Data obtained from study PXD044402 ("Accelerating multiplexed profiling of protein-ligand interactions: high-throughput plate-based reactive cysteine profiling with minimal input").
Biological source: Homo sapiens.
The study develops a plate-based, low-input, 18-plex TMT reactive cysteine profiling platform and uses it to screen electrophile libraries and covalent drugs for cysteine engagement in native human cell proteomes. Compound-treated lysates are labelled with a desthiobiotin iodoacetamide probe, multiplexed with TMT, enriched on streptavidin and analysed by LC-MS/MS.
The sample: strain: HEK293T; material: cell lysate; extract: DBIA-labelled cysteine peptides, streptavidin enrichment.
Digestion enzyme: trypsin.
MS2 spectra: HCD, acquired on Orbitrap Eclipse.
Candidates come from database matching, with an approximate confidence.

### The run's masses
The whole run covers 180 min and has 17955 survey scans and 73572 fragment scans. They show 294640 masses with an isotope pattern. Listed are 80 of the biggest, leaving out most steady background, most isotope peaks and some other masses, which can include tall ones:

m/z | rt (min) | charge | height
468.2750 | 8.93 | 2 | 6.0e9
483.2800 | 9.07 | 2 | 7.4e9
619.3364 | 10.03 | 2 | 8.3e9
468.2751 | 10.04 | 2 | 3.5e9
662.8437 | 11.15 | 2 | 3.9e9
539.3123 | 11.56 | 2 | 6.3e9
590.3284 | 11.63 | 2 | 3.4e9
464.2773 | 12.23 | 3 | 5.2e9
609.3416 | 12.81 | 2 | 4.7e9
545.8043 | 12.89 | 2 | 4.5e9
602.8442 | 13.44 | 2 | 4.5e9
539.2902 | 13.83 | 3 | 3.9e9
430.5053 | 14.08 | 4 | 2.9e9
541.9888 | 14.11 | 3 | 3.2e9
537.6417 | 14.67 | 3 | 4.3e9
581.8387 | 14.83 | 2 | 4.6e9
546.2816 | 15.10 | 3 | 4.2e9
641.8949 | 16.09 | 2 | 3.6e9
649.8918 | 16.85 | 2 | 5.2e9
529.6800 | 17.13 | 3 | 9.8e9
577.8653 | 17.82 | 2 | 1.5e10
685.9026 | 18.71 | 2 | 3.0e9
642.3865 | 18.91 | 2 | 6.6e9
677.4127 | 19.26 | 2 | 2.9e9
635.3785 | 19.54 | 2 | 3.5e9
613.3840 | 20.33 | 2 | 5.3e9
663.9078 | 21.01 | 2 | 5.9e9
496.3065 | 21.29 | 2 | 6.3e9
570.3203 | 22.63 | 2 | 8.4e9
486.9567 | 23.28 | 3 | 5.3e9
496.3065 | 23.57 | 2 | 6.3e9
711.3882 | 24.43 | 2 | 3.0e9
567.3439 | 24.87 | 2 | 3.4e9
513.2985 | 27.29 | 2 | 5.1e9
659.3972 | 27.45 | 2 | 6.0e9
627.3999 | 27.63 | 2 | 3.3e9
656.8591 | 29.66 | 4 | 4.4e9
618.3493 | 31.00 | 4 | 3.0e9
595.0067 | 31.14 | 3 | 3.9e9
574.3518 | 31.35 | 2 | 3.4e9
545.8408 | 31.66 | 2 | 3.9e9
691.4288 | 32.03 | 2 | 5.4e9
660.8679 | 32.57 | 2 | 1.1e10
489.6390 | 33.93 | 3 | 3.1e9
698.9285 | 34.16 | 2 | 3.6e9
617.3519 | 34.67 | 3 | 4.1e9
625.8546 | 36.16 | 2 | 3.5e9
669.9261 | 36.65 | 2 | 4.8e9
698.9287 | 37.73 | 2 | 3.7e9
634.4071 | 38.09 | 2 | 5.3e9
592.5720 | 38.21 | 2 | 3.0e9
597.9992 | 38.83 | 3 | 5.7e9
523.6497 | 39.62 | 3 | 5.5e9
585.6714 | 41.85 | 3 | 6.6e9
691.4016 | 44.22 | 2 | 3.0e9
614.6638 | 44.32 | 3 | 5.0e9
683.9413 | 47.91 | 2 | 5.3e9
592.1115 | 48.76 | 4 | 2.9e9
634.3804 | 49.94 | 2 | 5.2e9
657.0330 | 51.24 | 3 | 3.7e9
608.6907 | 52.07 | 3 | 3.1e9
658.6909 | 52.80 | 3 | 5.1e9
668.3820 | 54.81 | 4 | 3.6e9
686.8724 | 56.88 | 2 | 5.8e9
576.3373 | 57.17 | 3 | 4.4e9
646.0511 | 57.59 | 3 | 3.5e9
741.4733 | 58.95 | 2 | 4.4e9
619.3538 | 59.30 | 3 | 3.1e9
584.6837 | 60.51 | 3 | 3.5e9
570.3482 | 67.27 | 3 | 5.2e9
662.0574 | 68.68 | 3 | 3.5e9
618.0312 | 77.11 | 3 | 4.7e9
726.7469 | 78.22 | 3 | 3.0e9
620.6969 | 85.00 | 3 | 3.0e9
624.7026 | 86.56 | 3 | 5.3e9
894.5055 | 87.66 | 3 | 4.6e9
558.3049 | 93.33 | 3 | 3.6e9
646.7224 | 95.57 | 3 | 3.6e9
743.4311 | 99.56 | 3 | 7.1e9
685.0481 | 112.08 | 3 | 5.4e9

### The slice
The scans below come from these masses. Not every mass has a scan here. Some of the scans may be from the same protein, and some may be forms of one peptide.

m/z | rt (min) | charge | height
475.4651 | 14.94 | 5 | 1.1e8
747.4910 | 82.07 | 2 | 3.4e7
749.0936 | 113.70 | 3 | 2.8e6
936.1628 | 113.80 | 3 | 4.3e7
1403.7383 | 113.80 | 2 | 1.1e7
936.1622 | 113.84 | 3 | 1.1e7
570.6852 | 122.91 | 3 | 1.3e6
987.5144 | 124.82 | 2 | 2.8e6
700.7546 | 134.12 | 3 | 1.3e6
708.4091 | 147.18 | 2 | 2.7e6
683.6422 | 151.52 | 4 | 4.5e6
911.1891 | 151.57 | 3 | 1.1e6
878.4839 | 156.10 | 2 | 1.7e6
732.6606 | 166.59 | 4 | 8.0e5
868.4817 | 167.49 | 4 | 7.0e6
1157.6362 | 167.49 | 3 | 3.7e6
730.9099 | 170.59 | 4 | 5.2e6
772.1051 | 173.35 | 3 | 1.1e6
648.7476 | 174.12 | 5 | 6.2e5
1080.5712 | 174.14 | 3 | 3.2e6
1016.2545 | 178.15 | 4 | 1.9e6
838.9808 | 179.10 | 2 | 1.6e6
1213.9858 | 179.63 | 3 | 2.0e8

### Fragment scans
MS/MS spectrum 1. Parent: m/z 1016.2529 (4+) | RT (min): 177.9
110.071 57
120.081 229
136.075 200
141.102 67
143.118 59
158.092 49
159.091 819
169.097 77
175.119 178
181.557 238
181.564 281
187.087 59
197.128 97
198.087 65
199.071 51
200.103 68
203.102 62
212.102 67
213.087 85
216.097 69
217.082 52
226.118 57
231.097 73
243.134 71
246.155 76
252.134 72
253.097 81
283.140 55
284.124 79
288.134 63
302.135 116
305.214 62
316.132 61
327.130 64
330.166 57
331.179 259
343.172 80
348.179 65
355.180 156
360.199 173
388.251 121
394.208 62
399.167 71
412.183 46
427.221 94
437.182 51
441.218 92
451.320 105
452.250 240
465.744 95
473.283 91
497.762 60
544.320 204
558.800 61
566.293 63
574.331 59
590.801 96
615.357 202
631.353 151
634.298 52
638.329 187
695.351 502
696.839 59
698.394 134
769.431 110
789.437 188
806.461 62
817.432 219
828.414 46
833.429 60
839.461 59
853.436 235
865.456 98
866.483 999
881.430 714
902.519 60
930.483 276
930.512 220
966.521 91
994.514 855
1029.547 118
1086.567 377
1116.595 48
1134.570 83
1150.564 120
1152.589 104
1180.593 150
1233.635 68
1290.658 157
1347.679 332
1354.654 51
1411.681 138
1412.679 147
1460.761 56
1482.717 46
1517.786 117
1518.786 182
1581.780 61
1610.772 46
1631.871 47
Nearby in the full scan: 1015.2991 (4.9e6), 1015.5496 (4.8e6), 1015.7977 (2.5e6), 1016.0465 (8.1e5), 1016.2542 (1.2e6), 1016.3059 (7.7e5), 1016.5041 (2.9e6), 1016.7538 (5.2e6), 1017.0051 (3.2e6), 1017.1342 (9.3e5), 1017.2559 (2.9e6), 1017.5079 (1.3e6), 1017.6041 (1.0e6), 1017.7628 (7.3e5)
Peak identities: 175.119: y1+; 246.155: y2+; 360.199: y3+; 473.283: y4+; 544.320: y5+; 615.357: y6+; 833.429: y8+; 930.483: y9+; 465.744: y9++; 1150.564: y11+; 1354.654: y13+; 1411.681: y14+; 1581.780: y16+; 452.250: b1+; 638.329: b2+; 695.351: b3+; 881.430: b4+; 994.514: b5+; 1180.593: b6+; 158.092: y1-NH3+; 343.172: y3-NH3+; 698.394: y7-CH4SO+; 769.431: y8-CH4SO+; 866.483: y9-CH4SO+; 1029.547: y10-CH4SO+; 1086.567: y11-CH4SO+; 1233.635: y12-CH4SO+; 1290.658: y13-CH4SO+; 1347.679: y14-CH4SO+; 1460.761: y15-CH4SO+; 1517.786: y16-CH4SO+; 574.331: b2-CH4SO+; 631.353: b3-CH4SO+; 817.432: b4-CH4SO+; 930.512: b5-CH4SO+; 1116.595: b6-CH4SO+; 853.436: a4+; 966.521: a5+; 141.102: internal PA-CO; 169.097: internal PA; 198.087: internal QS-H2O; 199.071: internal SE-H2O; 200.103: internal AQ; 203.102: internal TE-CO; 213.087: internal TE-H2O; 216.097: internal QS; 217.082: internal SE; 231.097: internal TE; 243.134: internal EL; 284.124: internal TEA-H2O; 288.134: internal WT; 302.135: internal TEA; 316.132: internal PAM[Oxidation]; 330.166: internal SEL; 120.081: imm. F; 136.075: imm. Y; 159.091: imm. W; 305.214: intact tag; 1412.679: y14+ iso1; 1518.786: y16-CH4SO+ iso1
Proposed peptide: [TMTpro]-M[Oxidation]WGWLWTEAGAQSELETALGIGGFGYPAM[Oxidation]AAINAR (confident, 98%)

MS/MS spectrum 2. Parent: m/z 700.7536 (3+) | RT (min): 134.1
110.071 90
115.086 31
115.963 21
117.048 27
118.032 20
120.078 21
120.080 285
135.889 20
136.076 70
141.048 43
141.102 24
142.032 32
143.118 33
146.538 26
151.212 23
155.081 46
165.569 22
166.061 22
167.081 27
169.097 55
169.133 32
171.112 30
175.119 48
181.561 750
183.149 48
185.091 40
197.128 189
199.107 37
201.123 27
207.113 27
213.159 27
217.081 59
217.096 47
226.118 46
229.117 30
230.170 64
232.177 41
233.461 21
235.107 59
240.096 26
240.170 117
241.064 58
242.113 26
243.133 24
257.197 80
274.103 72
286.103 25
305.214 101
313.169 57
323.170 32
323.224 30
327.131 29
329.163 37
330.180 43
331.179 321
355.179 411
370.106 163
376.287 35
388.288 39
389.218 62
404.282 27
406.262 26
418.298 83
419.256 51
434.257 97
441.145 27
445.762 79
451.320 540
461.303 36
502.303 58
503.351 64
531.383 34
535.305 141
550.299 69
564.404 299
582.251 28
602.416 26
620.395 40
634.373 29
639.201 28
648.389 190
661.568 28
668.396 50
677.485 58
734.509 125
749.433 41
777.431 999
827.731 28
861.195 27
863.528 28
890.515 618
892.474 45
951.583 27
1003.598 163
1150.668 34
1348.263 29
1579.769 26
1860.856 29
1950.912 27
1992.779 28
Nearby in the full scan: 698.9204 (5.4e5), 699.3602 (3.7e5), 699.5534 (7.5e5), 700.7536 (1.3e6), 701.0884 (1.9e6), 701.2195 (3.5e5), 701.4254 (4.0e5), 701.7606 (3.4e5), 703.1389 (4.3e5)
Peak identities: 451.320: y1+; 564.404: y2+; 677.485: y3+; 734.509: y4+; 434.257: b1+; 535.305: b2+; 648.389: b3+; 777.431: b4+; 890.515: b5+; 1003.598: b6+; 1150.668: b7+; 406.262: a1+; 620.395: a3+; 749.433: a4+; 143.118: internal GL-CO; 171.112: internal GL; 207.113: internal FS-CO; 217.081: internal SE; 217.096: internal FS-H2O; 235.107: internal FS; 243.133: internal IE; 274.103: internal SEG; 120.080: imm. F; 305.214: intact tag
Proposed peptide: [TMTpro]-ETIEILFSEGLIK[TMTpro] (confident, 99%)

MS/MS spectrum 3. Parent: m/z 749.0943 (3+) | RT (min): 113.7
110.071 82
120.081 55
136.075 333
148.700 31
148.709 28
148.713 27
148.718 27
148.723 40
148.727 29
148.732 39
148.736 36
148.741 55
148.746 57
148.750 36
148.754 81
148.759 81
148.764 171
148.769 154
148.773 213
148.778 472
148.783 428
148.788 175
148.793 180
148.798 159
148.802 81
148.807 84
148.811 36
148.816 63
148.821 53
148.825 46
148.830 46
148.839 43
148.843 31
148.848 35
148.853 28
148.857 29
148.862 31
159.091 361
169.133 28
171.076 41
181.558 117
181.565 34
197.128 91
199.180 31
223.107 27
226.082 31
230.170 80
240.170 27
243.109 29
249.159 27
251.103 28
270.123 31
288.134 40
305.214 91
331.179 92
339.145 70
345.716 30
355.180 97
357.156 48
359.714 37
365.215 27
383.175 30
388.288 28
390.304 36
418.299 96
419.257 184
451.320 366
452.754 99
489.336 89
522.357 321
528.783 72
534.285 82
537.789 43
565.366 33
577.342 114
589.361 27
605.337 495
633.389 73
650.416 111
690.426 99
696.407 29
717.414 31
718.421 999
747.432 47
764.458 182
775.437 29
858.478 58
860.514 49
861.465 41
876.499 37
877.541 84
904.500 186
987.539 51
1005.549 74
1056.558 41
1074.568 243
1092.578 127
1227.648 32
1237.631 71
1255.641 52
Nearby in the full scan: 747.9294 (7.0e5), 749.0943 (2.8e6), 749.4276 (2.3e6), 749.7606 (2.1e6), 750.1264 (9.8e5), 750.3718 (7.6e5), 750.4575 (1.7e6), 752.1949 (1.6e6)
Peak identities: 451.320: y1+; 522.357: y2+; 650.416: y3+; 764.458: y4+; 877.541: y5+; 419.257: b1+; 605.337: b2+; 718.421: b3+; 904.500: b4+; 1005.549: b5+; 1092.578: b6+; 1255.641: b7+; 633.389: y3-NH3+; 747.432: y4-NH3+; 860.514: y5-NH3+; 987.539: b5-H2O+; 1074.568: b6-H2O+; 1237.631: b7-H2O+; 690.426: a3+; 1227.648: a7+; 223.107: internal SY-CO; 243.109: internal NQ; 251.103: internal SY; 270.123: internal WT-H2O; 288.134: internal WT; 136.075: imm. Y; 159.091: imm. W; 305.214: intact tag
Proposed peptide: [TMTpro]-NWIWTSYIINQAK[TMTpro] (confident, 99%)

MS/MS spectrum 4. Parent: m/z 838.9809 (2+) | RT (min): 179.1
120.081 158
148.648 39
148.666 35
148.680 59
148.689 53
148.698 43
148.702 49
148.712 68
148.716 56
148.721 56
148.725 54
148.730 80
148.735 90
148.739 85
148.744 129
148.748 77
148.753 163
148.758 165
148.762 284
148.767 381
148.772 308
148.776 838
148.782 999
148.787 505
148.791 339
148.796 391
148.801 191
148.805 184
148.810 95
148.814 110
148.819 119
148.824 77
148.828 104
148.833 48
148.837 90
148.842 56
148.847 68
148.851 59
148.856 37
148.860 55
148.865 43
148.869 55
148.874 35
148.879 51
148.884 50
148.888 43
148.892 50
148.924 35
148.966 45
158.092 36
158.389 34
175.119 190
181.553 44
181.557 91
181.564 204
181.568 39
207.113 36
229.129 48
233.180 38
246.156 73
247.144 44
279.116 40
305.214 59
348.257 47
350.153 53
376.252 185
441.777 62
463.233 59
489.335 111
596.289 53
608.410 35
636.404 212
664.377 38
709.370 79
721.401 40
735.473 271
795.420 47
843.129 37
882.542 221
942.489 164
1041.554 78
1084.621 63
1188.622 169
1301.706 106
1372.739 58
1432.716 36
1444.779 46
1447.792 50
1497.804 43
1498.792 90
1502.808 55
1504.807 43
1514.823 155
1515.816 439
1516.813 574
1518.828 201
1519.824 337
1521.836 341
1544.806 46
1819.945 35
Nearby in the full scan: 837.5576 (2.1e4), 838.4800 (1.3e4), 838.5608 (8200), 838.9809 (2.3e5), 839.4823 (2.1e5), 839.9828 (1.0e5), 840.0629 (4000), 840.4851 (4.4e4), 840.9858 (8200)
Peak identities: 175.119: y1+; 246.156: y2+; 664.377: y6+; 795.420: y7+; 942.489: y8+; 1041.554: y9+; 1188.622: y10+; 1301.706: y11+; 376.252: b1+; 489.335: b2+; 636.404: b3+; 735.473: b4+; 882.542: b5+; 1084.621: b7+; 158.092: y1-NH3+; 229.129: y2-NH3+; 463.233: y4-NH3+; 348.257: a1+; 608.410: a3+; 120.081: imm. F; 305.214: intact tag
Proposed peptide: [TMTpro]-ALFVFMALSFAR (confident, 99%)

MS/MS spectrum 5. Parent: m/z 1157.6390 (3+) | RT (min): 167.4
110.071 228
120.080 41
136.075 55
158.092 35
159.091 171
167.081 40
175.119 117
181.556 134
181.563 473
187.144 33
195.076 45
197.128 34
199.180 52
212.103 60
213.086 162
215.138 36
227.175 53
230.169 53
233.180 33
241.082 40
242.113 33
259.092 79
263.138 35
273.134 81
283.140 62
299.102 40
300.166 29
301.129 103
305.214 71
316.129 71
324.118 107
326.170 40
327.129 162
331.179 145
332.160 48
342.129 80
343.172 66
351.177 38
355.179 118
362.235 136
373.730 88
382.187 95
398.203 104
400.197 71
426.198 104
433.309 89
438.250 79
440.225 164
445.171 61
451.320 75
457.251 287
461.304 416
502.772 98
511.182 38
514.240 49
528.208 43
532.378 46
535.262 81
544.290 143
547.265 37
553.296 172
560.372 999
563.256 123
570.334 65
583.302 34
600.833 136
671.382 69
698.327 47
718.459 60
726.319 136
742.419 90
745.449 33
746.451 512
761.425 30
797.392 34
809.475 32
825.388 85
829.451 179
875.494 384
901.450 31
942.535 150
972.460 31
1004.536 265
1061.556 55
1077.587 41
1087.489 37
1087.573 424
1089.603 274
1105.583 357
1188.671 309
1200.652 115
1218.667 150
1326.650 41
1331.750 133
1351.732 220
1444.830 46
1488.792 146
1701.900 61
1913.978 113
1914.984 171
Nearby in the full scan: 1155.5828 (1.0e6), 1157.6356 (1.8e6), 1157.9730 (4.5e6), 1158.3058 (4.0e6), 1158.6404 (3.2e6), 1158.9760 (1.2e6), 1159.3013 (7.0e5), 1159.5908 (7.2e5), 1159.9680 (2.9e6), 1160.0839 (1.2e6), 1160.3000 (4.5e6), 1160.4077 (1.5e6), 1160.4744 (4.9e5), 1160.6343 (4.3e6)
Peak identities: 175.119: y1+; 457.251: y4+; 570.334: y5+; 671.382: y6+; 742.419: y7+; 829.451: y8+; 942.535: y9+; 1089.603: y10+; 1188.671: y11+; 1351.732: y12+; 1488.792: y13+; 1701.900: y15+; 1913.978: y17+; 362.235: b1+; 461.304: b2+; 560.372: b3+; 746.451: b4+; 875.494: b5+; 1004.536: b6+; 1105.583: b7+; 1218.667: b8+; 1331.750: b9+; 1444.830: b10+; 158.092: y1-NH3+; 343.172: y3-NH3+; 440.225: y4-NH3+; 1087.573: b7-H2O+; 1200.652: b8-H2O+; 433.309: a2+; 532.378: a3+; 718.459: a4+; 1077.587: a7+; 187.144: internal TI-CO; 197.128: internal TI-H2O; 199.180: internal II-CO; 212.103: internal PN; 213.086: internal PD; 215.138: internal TI; 227.175: internal II; 241.082: internal EE-H2O; 259.092: internal EE; 263.138: internal YV; 273.134: internal HY-CO; 283.140: internal PNA; 301.129: internal HY; 316.129: internal WE; 326.170: internal LPD; 327.129: internal PDN; 351.177: internal NVH; 400.197: internal VHY; 426.198: internal PDNV; 445.171: internal WEE; 514.240: internal NVHY; 547.265: internal HYVF; 563.256: internal PDNVH; 726.319: internal PDNVHY; 110.071: imm. H; 120.080: imm. F; 136.075: imm. Y; 159.091: imm. W; 305.214: intact tag; 1914.984: y17+ iso1
Proposed peptide: [TMTpro]-GVVWEETIILLPDNVHYVFLSATIPNAR (confident, 99%)

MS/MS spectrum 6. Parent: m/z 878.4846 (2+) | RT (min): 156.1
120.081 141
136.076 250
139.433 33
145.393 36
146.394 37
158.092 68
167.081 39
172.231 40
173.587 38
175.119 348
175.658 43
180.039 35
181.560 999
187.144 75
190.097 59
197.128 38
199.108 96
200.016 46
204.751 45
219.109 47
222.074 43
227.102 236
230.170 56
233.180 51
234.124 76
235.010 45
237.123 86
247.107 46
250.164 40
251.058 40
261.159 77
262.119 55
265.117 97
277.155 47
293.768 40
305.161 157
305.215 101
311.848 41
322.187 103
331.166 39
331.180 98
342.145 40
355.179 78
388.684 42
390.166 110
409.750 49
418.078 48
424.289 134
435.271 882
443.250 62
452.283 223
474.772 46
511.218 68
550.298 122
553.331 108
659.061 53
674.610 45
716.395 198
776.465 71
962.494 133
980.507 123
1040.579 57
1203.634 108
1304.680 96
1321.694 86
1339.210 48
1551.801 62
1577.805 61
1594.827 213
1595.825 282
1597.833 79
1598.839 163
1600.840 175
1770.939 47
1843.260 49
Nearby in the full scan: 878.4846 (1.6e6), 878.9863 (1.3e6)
Peak identities: 175.119: y1+; 322.187: y2+; 435.271: y3+; 550.298: y4+; 776.465: y6+; 1040.579: y8+; 1203.634: y9+; 1304.680: y10+; 452.283: b1+; 553.331: b2+; 716.395: b3+; 980.507: b5+; 1321.694: b8+; 158.092: y1-NH3+; 305.161: y2-NH3+; 962.494: b5-H2O+; 424.289: a1+; 237.123: internal TY-CO; 247.107: internal TY-H2O; 261.159: internal IF; 265.117: internal TY; 443.250: internal TILD; 120.081: imm. F; 136.076: imm. Y; 305.215: intact tag
Proposed peptide: [TMTpro]-FTYYTILDIFR (confident, 99%)

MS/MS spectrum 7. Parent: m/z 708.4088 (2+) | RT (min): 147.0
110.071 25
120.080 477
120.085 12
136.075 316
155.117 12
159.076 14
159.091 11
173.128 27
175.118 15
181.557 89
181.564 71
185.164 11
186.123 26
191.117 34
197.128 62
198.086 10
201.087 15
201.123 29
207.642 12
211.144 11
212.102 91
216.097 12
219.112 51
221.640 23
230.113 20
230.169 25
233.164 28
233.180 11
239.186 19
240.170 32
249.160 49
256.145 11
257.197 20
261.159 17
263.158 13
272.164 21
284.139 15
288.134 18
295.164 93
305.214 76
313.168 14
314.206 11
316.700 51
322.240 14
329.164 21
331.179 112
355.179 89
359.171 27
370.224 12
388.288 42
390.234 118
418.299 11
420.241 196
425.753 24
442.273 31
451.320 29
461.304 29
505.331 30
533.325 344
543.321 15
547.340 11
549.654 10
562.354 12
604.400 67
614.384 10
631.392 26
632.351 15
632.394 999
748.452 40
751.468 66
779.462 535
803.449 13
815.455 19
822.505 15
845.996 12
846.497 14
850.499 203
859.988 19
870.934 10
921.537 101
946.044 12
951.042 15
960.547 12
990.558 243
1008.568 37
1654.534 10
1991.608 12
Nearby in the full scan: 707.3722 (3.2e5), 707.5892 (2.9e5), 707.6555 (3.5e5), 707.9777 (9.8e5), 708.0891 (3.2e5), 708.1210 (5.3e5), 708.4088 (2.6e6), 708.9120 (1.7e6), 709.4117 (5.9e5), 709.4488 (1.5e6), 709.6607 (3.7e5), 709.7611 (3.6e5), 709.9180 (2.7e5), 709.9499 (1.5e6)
Peak identities: 295.164: y2+; 420.241: b1+; 533.325: b2+; 632.394: b3+; 779.462: b4+; 850.499: b5+; 921.537: b6+; 1008.568: b7+; 614.384: b3-H2O+; 990.558: b7-H2O+; 505.331: a2+; 604.400: a3+; 751.468: a4+; 822.505: a5+; 159.076: internal AS; 173.128: internal SL-CO; 191.117: internal FA-CO; 201.123: internal SL; 212.102: internal AAS-H2O; 219.112: internal FA; 230.113: internal AAS; 120.080: imm. F; 136.075: imm. Y; 305.214: intact tag
Proposed peptide: [TMTpro]-DIVFAASLYL (confident, 99%)

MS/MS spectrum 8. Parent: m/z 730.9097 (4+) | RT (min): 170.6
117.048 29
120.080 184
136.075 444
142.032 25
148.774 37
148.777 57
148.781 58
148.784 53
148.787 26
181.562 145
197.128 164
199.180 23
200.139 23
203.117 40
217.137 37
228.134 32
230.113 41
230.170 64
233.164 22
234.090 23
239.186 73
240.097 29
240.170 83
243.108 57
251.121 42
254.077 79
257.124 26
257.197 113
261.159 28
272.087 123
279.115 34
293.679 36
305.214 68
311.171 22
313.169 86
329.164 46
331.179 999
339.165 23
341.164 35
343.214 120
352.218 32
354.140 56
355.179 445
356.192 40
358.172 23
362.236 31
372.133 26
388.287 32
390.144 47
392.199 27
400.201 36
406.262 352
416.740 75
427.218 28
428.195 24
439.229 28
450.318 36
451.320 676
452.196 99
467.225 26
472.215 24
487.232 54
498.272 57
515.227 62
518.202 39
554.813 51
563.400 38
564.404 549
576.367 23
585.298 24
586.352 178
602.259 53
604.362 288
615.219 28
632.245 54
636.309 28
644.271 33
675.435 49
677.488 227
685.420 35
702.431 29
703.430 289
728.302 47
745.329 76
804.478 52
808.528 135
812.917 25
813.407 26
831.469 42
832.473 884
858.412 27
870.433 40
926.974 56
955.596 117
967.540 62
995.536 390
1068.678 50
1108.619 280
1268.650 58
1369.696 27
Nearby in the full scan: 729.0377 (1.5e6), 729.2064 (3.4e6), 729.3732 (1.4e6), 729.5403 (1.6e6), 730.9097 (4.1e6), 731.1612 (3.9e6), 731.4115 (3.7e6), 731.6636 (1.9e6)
Peak identities: 451.320: y1+; 564.404: y2+; 677.488: y3+; 808.528: y4+; 955.596: y5+; 1068.678: y6+; 406.262: b1+; 604.362: b3+; 703.430: b4+; 832.473: b5+; 995.536: b6+; 1108.619: b7+; 1268.650: b8+; 1369.696: b9+; 586.352: b3-H2O+; 685.420: b4-H2O+; 576.367: a3+; 675.435: a4+; 804.478: a5+; 967.540: a6+; 200.139: internal NI-CO; 228.134: internal NI; 230.113: internal TQ; 233.164: internal LF-CO; 243.108: internal QN; 251.121: internal FM-CO; 257.124: internal QQ; 261.159: internal LF; 279.115: internal FM; 356.192: internal QNI; 358.172: internal TQQ; 372.133: internal C[Carbamidomethyl]TQ-H2O; 390.144: internal C[Carbamidomethyl]TQ; 392.199: internal LFM; 427.218: internal PTVE; 472.215: internal TQQN; 518.202: internal C[Carbamidomethyl]TQQ; 120.080: imm. F; 136.075: imm. Y; 305.214: intact tag
Proposed peptide: [TMTpro]-TPTVEYIC[Carbamidomethyl]TQQNILFMLLK[TMTpro] (confident, 99%)

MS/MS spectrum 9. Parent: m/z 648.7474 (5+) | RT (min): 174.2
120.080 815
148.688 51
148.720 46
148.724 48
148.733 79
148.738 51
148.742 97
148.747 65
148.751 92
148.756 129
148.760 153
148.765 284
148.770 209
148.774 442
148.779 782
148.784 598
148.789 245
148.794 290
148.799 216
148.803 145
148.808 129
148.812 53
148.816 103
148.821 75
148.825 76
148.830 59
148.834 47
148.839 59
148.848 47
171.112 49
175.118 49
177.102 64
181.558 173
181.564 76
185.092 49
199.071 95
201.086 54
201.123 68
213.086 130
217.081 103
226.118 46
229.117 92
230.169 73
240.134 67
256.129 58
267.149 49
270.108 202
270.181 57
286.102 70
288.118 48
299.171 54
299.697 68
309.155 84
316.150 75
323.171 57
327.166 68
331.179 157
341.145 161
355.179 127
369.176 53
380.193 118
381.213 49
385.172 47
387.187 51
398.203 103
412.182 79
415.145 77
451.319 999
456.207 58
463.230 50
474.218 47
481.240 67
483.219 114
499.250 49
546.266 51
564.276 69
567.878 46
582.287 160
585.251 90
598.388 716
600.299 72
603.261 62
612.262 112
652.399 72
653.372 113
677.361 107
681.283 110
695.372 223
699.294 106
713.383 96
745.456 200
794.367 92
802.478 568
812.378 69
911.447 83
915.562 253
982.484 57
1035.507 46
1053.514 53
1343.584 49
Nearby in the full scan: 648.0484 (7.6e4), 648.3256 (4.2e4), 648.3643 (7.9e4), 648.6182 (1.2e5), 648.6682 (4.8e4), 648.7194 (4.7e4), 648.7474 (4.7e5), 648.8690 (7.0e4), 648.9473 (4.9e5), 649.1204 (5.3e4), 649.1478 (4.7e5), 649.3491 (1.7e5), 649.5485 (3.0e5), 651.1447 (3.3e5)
Peak identities: 451.319: y1+; 598.388: y2+; 299.697: y2++; 745.456: y3+; 802.478: y4+; 915.562: y5+; 256.129: b3+; 327.166: b4+; 398.203: b5+; 499.250: b6+; 600.299: b7+; 713.383: b8+; 982.484: b11+; 1053.514: b12+; 309.155: b4-H2O+; 380.193: b5-H2O+; 481.240: b6-H2O+; 582.287: b7-H2O+; 695.372: b8-H2O+; 1035.507: b12-H2O+; 299.171: a4+; 226.118: internal GPA; 240.134: internal PAA; 270.108: internal PDG; 270.181: internal VAV; 288.118: internal AES; 316.150: internal VES; 341.145: internal PDGA; 387.187: internal SEVA; 412.182: internal PDGAA; 483.219: internal PDGAAA; 120.080: imm. F
Proposed peptide: TGPAATTLPDGAAAESLVESSEVAVIGFFK[TMTpro] (fairly confident, 90%)

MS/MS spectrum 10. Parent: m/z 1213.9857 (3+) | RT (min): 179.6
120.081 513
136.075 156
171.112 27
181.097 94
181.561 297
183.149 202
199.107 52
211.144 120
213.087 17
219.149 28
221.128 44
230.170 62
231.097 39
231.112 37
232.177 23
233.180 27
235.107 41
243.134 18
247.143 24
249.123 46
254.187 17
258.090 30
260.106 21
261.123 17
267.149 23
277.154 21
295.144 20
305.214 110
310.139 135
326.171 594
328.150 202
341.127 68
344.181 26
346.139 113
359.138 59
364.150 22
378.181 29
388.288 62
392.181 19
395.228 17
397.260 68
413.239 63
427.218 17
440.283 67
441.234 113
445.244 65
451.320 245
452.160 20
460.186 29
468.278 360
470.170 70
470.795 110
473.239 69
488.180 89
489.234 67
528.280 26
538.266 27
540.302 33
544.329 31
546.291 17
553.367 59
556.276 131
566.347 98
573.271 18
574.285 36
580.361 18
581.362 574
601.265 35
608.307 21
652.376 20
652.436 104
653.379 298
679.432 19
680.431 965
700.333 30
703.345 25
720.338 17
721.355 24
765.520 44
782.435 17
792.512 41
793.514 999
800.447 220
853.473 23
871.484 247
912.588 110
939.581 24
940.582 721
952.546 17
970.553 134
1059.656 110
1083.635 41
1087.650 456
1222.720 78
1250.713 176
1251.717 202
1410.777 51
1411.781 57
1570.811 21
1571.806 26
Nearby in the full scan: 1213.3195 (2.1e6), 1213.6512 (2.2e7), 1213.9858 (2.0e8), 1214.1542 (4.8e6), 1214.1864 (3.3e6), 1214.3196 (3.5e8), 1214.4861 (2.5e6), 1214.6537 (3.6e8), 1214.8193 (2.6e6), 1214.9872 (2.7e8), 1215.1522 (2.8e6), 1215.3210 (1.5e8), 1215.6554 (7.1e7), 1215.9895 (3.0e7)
Peak identities: 451.320: y1+; 566.347: y2+; 653.379: y3+; 800.447: y4+; 871.484: y5+; 970.553: y6+; 1083.635: y7+; 1410.777: y10+; 1570.811: y11+; 468.278: b1+; 581.362: b2+; 680.431: b3+; 793.514: b4+; 940.582: b5+; 1087.650: b6+; 1250.713: b7+; 782.435: y4-H2O+; 853.473: y5-H2O+; 952.546: y6-H2O+; 440.283: a1+; 553.367: a2+; 652.436: a3+; 765.520: a4+; 912.588: a5+; 1059.656: a6+; 1222.720: a7+; 171.112: internal VA; 181.097: internal PT-H2O; 183.149: internal PL-CO; 199.107: internal PT; 211.144: internal PL; 213.087: internal TE-H2O; 219.149: internal FV-CO; 221.128: internal FT-CO; 231.097: internal TE; 231.112: internal FT-H2O; 235.107: internal FS; 243.134: internal EI; 247.143: internal FV; 249.123: internal FT; 258.090: internal C[Carbamidomethyl]P; 260.106: internal VC[Carbamidomethyl]; 261.123: internal YP; 267.149: internal FF-CO; 295.144: internal FF; 310.139: internal PTE-H2O; 326.171: internal PLD; 328.150: internal PTE; 341.127: internal C[Carbamidomethyl]PT-H2O; 344.181: internal TEI; 346.139: internal DFT-H2O; 359.138: internal C[Carbamidomethyl]PT; 364.150: internal DFT; 413.239: internal EIVA; 441.234: internal PTEI; 473.239: internal PLDF; 488.180: internal C[Carbamidomethyl]PTE; 489.234: internal YPLD; 540.302: internal PTEIV; 574.285: internal PLDFT; 721.355: internal PLDFTF; 120.081: imm. F; 136.075: imm. Y; 305.214: intact tag; 1251.717: b7+ iso1; 1411.781: y10+ iso1; 1571.806: y11+ iso1
Proposed peptide: [TMTpro]-YLVLFFYPLDFTFVC[Carbamidomethyl]PTEIVAFSDK[TMTpro] (confident, 99%)

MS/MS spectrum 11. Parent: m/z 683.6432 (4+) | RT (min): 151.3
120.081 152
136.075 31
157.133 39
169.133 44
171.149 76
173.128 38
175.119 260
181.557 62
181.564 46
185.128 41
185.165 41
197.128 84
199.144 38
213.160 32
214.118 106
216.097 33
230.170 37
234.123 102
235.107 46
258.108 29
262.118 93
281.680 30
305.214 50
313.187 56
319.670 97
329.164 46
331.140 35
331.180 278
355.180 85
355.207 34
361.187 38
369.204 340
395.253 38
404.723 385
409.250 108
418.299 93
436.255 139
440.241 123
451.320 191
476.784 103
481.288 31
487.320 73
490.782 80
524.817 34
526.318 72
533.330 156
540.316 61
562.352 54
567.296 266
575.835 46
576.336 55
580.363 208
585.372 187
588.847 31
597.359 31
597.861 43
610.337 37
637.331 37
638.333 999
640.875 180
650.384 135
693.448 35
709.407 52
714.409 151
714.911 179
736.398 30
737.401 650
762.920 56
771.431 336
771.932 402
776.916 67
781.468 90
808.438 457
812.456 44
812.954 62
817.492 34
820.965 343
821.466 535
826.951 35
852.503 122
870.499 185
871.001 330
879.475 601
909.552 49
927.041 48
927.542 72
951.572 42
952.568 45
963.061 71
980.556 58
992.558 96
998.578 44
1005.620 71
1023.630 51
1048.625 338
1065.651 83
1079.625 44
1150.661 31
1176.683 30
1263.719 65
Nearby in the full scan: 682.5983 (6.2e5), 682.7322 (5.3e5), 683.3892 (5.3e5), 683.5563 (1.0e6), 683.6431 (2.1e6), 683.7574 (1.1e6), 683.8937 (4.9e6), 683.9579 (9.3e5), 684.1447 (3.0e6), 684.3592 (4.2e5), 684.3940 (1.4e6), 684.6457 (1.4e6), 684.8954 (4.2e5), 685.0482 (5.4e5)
Peak identities: 175.119: y1+; 585.372: y5+; 1065.651: y10+; 533.330: y10++; 597.359: y11++; 640.875: y12++; 714.409: y13++; 771.431: y14++; 820.965: y15++; 870.499: y16++; 927.041: y17++; 436.255: b1+; 567.296: b2+; 638.333: b3+; 737.401: b4+; 808.438: b5+; 879.475: b6+; 992.558: b7+; 781.468: y7-NH3+; 852.503: y8-NH3+; 951.572: y9-NH3+; 1048.625: y10-NH3+; 524.817: y10-NH3++; 1176.683: y11-NH3+; 588.847: y11-NH3++; 1263.719: y12-NH3+; 762.920: y14-NH3++; 812.456: y15-NH3++; 610.337: a3+; 709.407: a4+; 157.133: internal AL-CO; 169.133: internal PV-CO; 171.149: internal VV-CO; 185.128: internal AL; 185.165: internal LV-CO; 197.128: internal PV; 199.144: internal VV; 213.160: internal LV; 214.118: internal VN; 216.097: internal SQ; 234.123: internal NF-CO; 235.107: internal FS; 262.118: internal NF; 313.187: internal VVN; 361.187: internal VNF; 481.288: internal PVAGR; 120.081: imm. F; 305.214: intact tag; 597.861: y11++ iso1; 714.911: y13++ iso1; 771.932: y14++ iso1; 812.954: y15-NH3++ iso1; 821.466: y15++ iso1; 871.001: y16++ iso1; 927.542: y17++ iso1; 952.568: y9-NH3+ iso1
Proposed peptide: [TMTpro]-MMAVAALVVNFSQPVAGRPSLLR (confident, 99%)

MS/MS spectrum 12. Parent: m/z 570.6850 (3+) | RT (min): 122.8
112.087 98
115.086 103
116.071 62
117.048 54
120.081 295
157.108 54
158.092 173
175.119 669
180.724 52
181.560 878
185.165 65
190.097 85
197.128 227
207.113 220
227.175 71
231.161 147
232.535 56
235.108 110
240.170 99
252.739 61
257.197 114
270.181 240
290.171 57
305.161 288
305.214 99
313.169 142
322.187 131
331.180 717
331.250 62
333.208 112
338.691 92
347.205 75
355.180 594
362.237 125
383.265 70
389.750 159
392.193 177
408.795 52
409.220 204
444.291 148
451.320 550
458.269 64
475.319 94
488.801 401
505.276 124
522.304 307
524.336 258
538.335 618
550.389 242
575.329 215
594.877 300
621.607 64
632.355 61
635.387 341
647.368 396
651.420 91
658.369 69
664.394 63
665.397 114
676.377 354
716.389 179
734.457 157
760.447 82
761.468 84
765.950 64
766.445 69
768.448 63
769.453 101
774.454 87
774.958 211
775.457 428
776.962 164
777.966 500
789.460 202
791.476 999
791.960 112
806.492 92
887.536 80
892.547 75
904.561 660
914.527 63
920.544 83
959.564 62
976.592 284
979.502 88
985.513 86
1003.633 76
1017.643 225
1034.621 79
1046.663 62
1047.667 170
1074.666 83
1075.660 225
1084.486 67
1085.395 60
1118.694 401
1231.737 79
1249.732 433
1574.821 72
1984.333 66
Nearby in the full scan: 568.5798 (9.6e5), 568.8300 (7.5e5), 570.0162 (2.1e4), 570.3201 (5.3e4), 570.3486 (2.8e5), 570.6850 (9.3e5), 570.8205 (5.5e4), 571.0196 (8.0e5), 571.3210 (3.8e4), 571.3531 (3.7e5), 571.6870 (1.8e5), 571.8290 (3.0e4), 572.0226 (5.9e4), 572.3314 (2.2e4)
Peak identities: 175.119: y1+; 322.187: y2+; 409.220: y3+; 522.304: y4+; 635.387: y5+; 734.457: y6+; 791.476: y7+; 904.561: y8+; 1017.643: y9+; 1118.694: y10+; 1249.732: y11+; 231.161: b1++; 347.205: b3++; 806.492: b4+; 976.592: b6+; 488.801: b6++; 1075.660: b7+; 538.335: b7++; 594.877: b8++; 651.420: b9++; 157.108: y1-H2O+; 158.092: y1-NH3+; 305.161: y2-NH3+; 392.193: y3-NH3+; 505.276: y4-NH3+; 774.454: y7-NH3+; 887.536: y8-NH3+; 575.329: b2-NH3+; 676.377: b3-NH3+; 338.691: b3-NH3++; 789.460: b4-NH3+; 959.564: b6-NH3+; 1047.667: a7+; 207.113: internal SF-CO; 227.175: internal II; 235.108: internal SF; 270.181: internal IGV; 383.265: internal IIGV; 112.087: imm. R-NH3; 120.081: imm. F; 305.214: intact tag
Proposed peptide: [TMTpro]-RMTIIGVILSFR (confident, 99%)

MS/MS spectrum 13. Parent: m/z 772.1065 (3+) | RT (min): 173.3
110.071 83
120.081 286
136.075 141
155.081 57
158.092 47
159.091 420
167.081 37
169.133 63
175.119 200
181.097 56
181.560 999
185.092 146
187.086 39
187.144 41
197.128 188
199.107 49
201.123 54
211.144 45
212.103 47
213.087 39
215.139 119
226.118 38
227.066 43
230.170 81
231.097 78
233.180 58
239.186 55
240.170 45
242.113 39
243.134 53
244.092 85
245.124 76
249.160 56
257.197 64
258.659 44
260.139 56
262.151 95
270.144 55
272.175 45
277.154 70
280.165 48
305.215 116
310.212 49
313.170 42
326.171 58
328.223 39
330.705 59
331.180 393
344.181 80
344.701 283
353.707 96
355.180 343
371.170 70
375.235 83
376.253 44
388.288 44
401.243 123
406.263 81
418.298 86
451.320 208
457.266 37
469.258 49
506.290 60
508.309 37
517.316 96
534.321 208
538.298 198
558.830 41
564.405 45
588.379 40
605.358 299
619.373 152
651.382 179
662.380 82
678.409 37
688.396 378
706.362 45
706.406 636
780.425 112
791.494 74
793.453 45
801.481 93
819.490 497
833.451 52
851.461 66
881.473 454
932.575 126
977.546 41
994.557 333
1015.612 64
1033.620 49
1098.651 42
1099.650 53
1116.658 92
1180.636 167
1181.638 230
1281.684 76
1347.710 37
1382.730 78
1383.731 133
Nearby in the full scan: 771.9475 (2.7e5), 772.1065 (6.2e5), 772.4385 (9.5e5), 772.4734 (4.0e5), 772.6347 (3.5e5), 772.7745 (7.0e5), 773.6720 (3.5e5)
Peak identities: 175.119: y1+; 262.151: y2+; 375.235: y3+; 538.298: y4+; 651.382: y5+; 780.425: y6+; 881.473: y7+; 994.557: y8+; 1180.636: y9+; 1281.684: y10+; 1382.730: y11+; 406.263: b1+; 534.321: b2+; 605.358: b3+; 706.406: b4+; 819.490: b5+; 932.575: b6+; 1033.620: b7+; 158.092: y1-NH3+; 245.124: y2-NH3+; 688.396: b4-H2O+; 801.481: b5-H2O+; 1015.612: b7-H2O+; 1116.658: b8-H2O+; 678.409: a4+; 791.494: a5+; 187.144: internal TL-CO; 197.128: internal TL-H2O; 201.123: internal LS; 213.087: internal TE-H2O; 215.139: internal TL; 231.097: internal TE; 243.134: internal EL; 249.160: internal LY-CO; 277.154: internal LY; 310.212: internal TLL-H2O; 326.171: internal LTE-H2O; 328.223: internal TLL; 344.181: internal LTE; 457.266: internal LTEL; 136.075: imm. Y; 159.091: imm. W; 305.215: intact tag; 1181.638: y9+ iso1
Proposed peptide: [TMTpro]-TQATLLTTWLTELYLSR (confident, 99%)

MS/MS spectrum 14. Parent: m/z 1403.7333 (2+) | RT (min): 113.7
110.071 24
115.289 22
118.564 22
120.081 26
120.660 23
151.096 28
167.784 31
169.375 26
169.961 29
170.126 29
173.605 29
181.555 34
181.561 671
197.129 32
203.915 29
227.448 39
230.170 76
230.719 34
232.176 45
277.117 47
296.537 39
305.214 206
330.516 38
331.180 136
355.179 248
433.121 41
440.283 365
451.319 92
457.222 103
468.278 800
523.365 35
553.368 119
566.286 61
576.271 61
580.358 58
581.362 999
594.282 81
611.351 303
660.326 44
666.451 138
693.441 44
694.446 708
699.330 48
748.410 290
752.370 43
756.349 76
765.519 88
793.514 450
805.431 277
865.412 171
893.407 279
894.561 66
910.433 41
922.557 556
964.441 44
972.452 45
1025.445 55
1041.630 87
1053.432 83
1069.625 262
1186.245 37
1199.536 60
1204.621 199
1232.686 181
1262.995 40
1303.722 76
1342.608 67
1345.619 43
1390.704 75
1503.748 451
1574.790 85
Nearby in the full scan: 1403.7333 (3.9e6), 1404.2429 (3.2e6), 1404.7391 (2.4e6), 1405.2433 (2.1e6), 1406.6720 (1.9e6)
Peak identities: 1503.748: y10+; 1574.790: y11+; 468.278: b1+; 581.362: b2+; 694.446: b3+; 793.514: b4+; 922.557: b5+; 1069.625: b6+; 1232.686: b7+; 1303.722: b8+; 440.283: a1+; 553.368: a2+; 666.451: a3+; 765.519: a4+; 894.561: a5+; 1041.630: a6+; 277.117: internal EF; 355.179: internal APW; 110.071: imm. H; 120.081: imm. F; 305.214: intact tag
Proposed peptide: [TMTpro]-YLLVEFYAPWC[Carbamidomethyl]GHC[Carbamidomethyl]K[TMTpro]ALA (fairly confident, 85%)

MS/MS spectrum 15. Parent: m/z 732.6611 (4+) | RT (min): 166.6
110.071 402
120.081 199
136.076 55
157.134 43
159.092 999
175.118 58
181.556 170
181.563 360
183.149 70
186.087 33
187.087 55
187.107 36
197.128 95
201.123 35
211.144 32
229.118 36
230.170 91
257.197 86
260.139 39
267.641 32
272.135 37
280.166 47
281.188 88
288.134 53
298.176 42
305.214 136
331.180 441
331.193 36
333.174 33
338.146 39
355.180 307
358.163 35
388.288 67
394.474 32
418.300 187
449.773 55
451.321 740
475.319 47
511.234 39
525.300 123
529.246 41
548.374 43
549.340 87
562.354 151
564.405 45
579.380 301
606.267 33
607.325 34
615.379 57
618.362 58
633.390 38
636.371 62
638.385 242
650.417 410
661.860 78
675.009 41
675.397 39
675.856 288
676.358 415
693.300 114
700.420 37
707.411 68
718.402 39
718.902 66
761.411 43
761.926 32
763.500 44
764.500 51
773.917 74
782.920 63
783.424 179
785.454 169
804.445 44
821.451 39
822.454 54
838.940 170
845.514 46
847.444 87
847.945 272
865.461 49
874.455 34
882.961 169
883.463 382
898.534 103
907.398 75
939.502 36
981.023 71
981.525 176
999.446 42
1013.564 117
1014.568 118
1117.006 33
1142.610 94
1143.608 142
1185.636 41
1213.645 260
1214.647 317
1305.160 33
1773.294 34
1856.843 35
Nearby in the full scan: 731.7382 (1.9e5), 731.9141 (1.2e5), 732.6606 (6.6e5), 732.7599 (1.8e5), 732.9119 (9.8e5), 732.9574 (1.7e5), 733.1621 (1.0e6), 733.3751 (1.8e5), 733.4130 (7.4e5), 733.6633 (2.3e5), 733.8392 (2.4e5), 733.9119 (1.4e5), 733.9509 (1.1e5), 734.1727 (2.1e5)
Peak identities: 451.321: y1+; 579.380: y2+; 650.417: y3+; 763.500: y4+; 525.300: b2+; 638.385: b3+; 785.454: b4+; 898.534: b5+; 1013.564: b6+; 1142.610: b7+; 1213.645: b8+; 675.856: b9++; 782.920: b11++; 847.444: b12++; 882.961: b13++; 939.502: b14++; 562.354: y2-NH3+; 633.390: y3-NH3+; 773.917: b11-H2O++; 981.023: b15-H2O++; 201.123: internal ID-CO; 229.118: internal ID; 260.139: internal TW-CO; 288.134: internal TW; 338.146: internal EAH; 358.163: internal IDE; 110.071: imm. H; 120.081: imm. F; 136.076: imm. Y; 159.092: imm. W; 305.214: intact tag; 676.358: b9++ iso1; 1014.568: b6+ iso1; 1214.647: b8+ iso1
Proposed peptide: [TMTpro]-GYIFIDEAHITEALTWLAQK[TMTpro] (confident, 99%)

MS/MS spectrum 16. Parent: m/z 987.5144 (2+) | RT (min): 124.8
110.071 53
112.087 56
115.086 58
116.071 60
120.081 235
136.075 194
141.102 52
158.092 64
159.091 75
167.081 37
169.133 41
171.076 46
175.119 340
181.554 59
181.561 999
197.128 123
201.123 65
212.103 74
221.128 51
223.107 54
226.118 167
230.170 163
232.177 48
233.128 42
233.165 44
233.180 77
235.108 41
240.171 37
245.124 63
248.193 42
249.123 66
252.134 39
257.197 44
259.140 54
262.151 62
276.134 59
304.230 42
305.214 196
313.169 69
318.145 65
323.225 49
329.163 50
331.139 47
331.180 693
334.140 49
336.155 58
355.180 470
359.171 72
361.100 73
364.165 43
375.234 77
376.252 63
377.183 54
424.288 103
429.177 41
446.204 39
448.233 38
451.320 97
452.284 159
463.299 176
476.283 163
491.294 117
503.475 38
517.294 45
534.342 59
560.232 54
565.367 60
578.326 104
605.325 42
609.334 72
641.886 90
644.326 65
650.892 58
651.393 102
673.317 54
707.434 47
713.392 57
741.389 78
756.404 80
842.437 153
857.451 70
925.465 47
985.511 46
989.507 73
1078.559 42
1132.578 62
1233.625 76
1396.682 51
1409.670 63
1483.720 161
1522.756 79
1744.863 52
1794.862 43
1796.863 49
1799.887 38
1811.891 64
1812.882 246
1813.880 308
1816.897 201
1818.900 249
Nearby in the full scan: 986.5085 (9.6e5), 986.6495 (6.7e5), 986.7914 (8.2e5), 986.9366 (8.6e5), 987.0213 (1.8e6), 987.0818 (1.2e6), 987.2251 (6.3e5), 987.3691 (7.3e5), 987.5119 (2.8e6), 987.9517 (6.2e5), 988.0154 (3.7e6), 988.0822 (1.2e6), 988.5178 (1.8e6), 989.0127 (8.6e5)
Peak identities: 175.119: y1+; 262.151: y2+; 375.234: y3+; 609.334: y5+; 756.404: y6+; 857.451: y7+; 985.511: y8+; 1132.578: y9+; 1233.625: y10+; 1396.682: y11+; 1483.720: y12+; 491.294: b1+; 578.326: b2+; 741.389: b3+; 842.437: b4+; 989.507: b5+; 1799.887: b12+; 158.092: y1-NH3+; 245.124: y2-NH3+; 463.299: a1+; 713.392: a3+; 318.145: internal TFS-H2O; 336.155: internal TFS; 359.171: internal TFQ-H2O; 377.183: internal TFQ; 112.087: imm. R-NH3; 120.081: imm. F; 136.075: imm. Y; 159.091: imm. W; 305.214: intact tag
Proposed peptide: [TMTpro]-WSYTFQTFSFLSR (fairly confident, 90%)

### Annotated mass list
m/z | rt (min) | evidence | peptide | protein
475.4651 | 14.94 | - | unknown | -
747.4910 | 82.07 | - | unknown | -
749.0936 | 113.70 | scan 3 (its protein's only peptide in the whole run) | [TMTpro]-NWIWTSYIINQAK[TMTpro] | GTF3C1 (rests on one peptide)
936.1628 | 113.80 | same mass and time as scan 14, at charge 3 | [TMTpro]-YLLVEFYAPWC[Carbamidomethyl]GHC[Carbamidomethyl]K[TMTpro]ALA | P4HB
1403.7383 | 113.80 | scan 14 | [TMTpro]-YLLVEFYAPWC[Carbamidomethyl]GHC[Carbamidomethyl]K[TMTpro]ALA | P4HB
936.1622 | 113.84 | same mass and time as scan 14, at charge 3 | [TMTpro]-YLLVEFYAPWC[Carbamidomethyl]GHC[Carbamidomethyl]K[TMTpro]ALA | P4HB
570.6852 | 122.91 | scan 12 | [TMTpro]-RMTIIGVILSFR | NCKAP1 (or a close relative)
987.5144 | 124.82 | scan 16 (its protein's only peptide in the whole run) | [TMTpro]-WSYTFQTFSFLSR | DGUOK (rests on one peptide)
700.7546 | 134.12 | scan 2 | [TMTpro]-ETIEILFSEGLIK[TMTpro] | MTREX
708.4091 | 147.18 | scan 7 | [TMTpro]-DIVFAASLYL | MTREX
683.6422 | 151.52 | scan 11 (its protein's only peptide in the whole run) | [TMTpro]-MMAVAALVVNFSQPVAGRPSLLR | NLN (rests on one peptide)
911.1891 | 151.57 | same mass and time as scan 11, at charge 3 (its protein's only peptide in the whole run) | [TMTpro]-MMAVAALVVNFSQPVAGRPSLLR | NLN (rests on one peptide)
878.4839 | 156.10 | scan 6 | [TMTpro]-FTYYTILDIFR | FAF2
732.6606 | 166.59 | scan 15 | [TMTpro]-GYIFIDEAHITEALTWLAQK[TMTpro] | A2M of Bos taurus, a contaminant
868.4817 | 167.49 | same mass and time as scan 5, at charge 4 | [TMTpro]-GVVWEETIILLPDNVHYVFLSATIPNAR | MTREX
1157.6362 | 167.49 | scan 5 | [TMTpro]-GVVWEETIILLPDNVHYVFLSATIPNAR | MTREX
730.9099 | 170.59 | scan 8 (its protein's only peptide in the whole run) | [TMTpro]-TPTVEYIC[Carbamidomethyl]TQQNILFMLLK[TMTpro] | CAB39 (rests on one peptide)
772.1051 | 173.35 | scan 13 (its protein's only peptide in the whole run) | [TMTpro]-TQATLLTTWLTELYLSR | VPS18 (rests on one peptide)
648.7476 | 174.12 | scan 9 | TGPAATTLPDGAAAESLVESSEVAVIGFFK[TMTpro] | P4HB
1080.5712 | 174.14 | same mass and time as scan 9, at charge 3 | TGPAATTLPDGAAAESLVESSEVAVIGFFK[TMTpro] | P4HB
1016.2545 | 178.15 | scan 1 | [TMTpro]-M[Oxidation]WGWLWTEAGAQSELETALGIGGFGYPAM[Oxidation]AAINAR | PDIA6
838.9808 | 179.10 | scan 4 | [TMTpro]-ALFVFMALSFAR | NCKAP1
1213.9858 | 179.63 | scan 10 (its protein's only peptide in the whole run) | [TMTpro]-YLVLFFYPLDFTFVC[Carbamidomethyl]PTEIVAFSDK[TMTpro] | PRDX3 (rests on one peptide)

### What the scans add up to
- Scans 2, 5 and 7: 3 peptides of Exosome RNA helicase MTR4 (MTREX, P42285). These scans cover residues 263-290, 465-477 and 1033-1042 of its 1042 residues.
- Scans 4 and 12: 2 peptides of Nck-associated protein 1 (NCKAP1, Q9Y2A7). These scans cover residues 368-379 and 906-917 of its 1128 residues. 1 of the peptides could also come from a close relative.
- Scans 9 and 14: 2 peptides of Protein disulfide-isomerase (P4HB, P07237). These scans cover residues 43-60 and 133-162 of its 508 residues.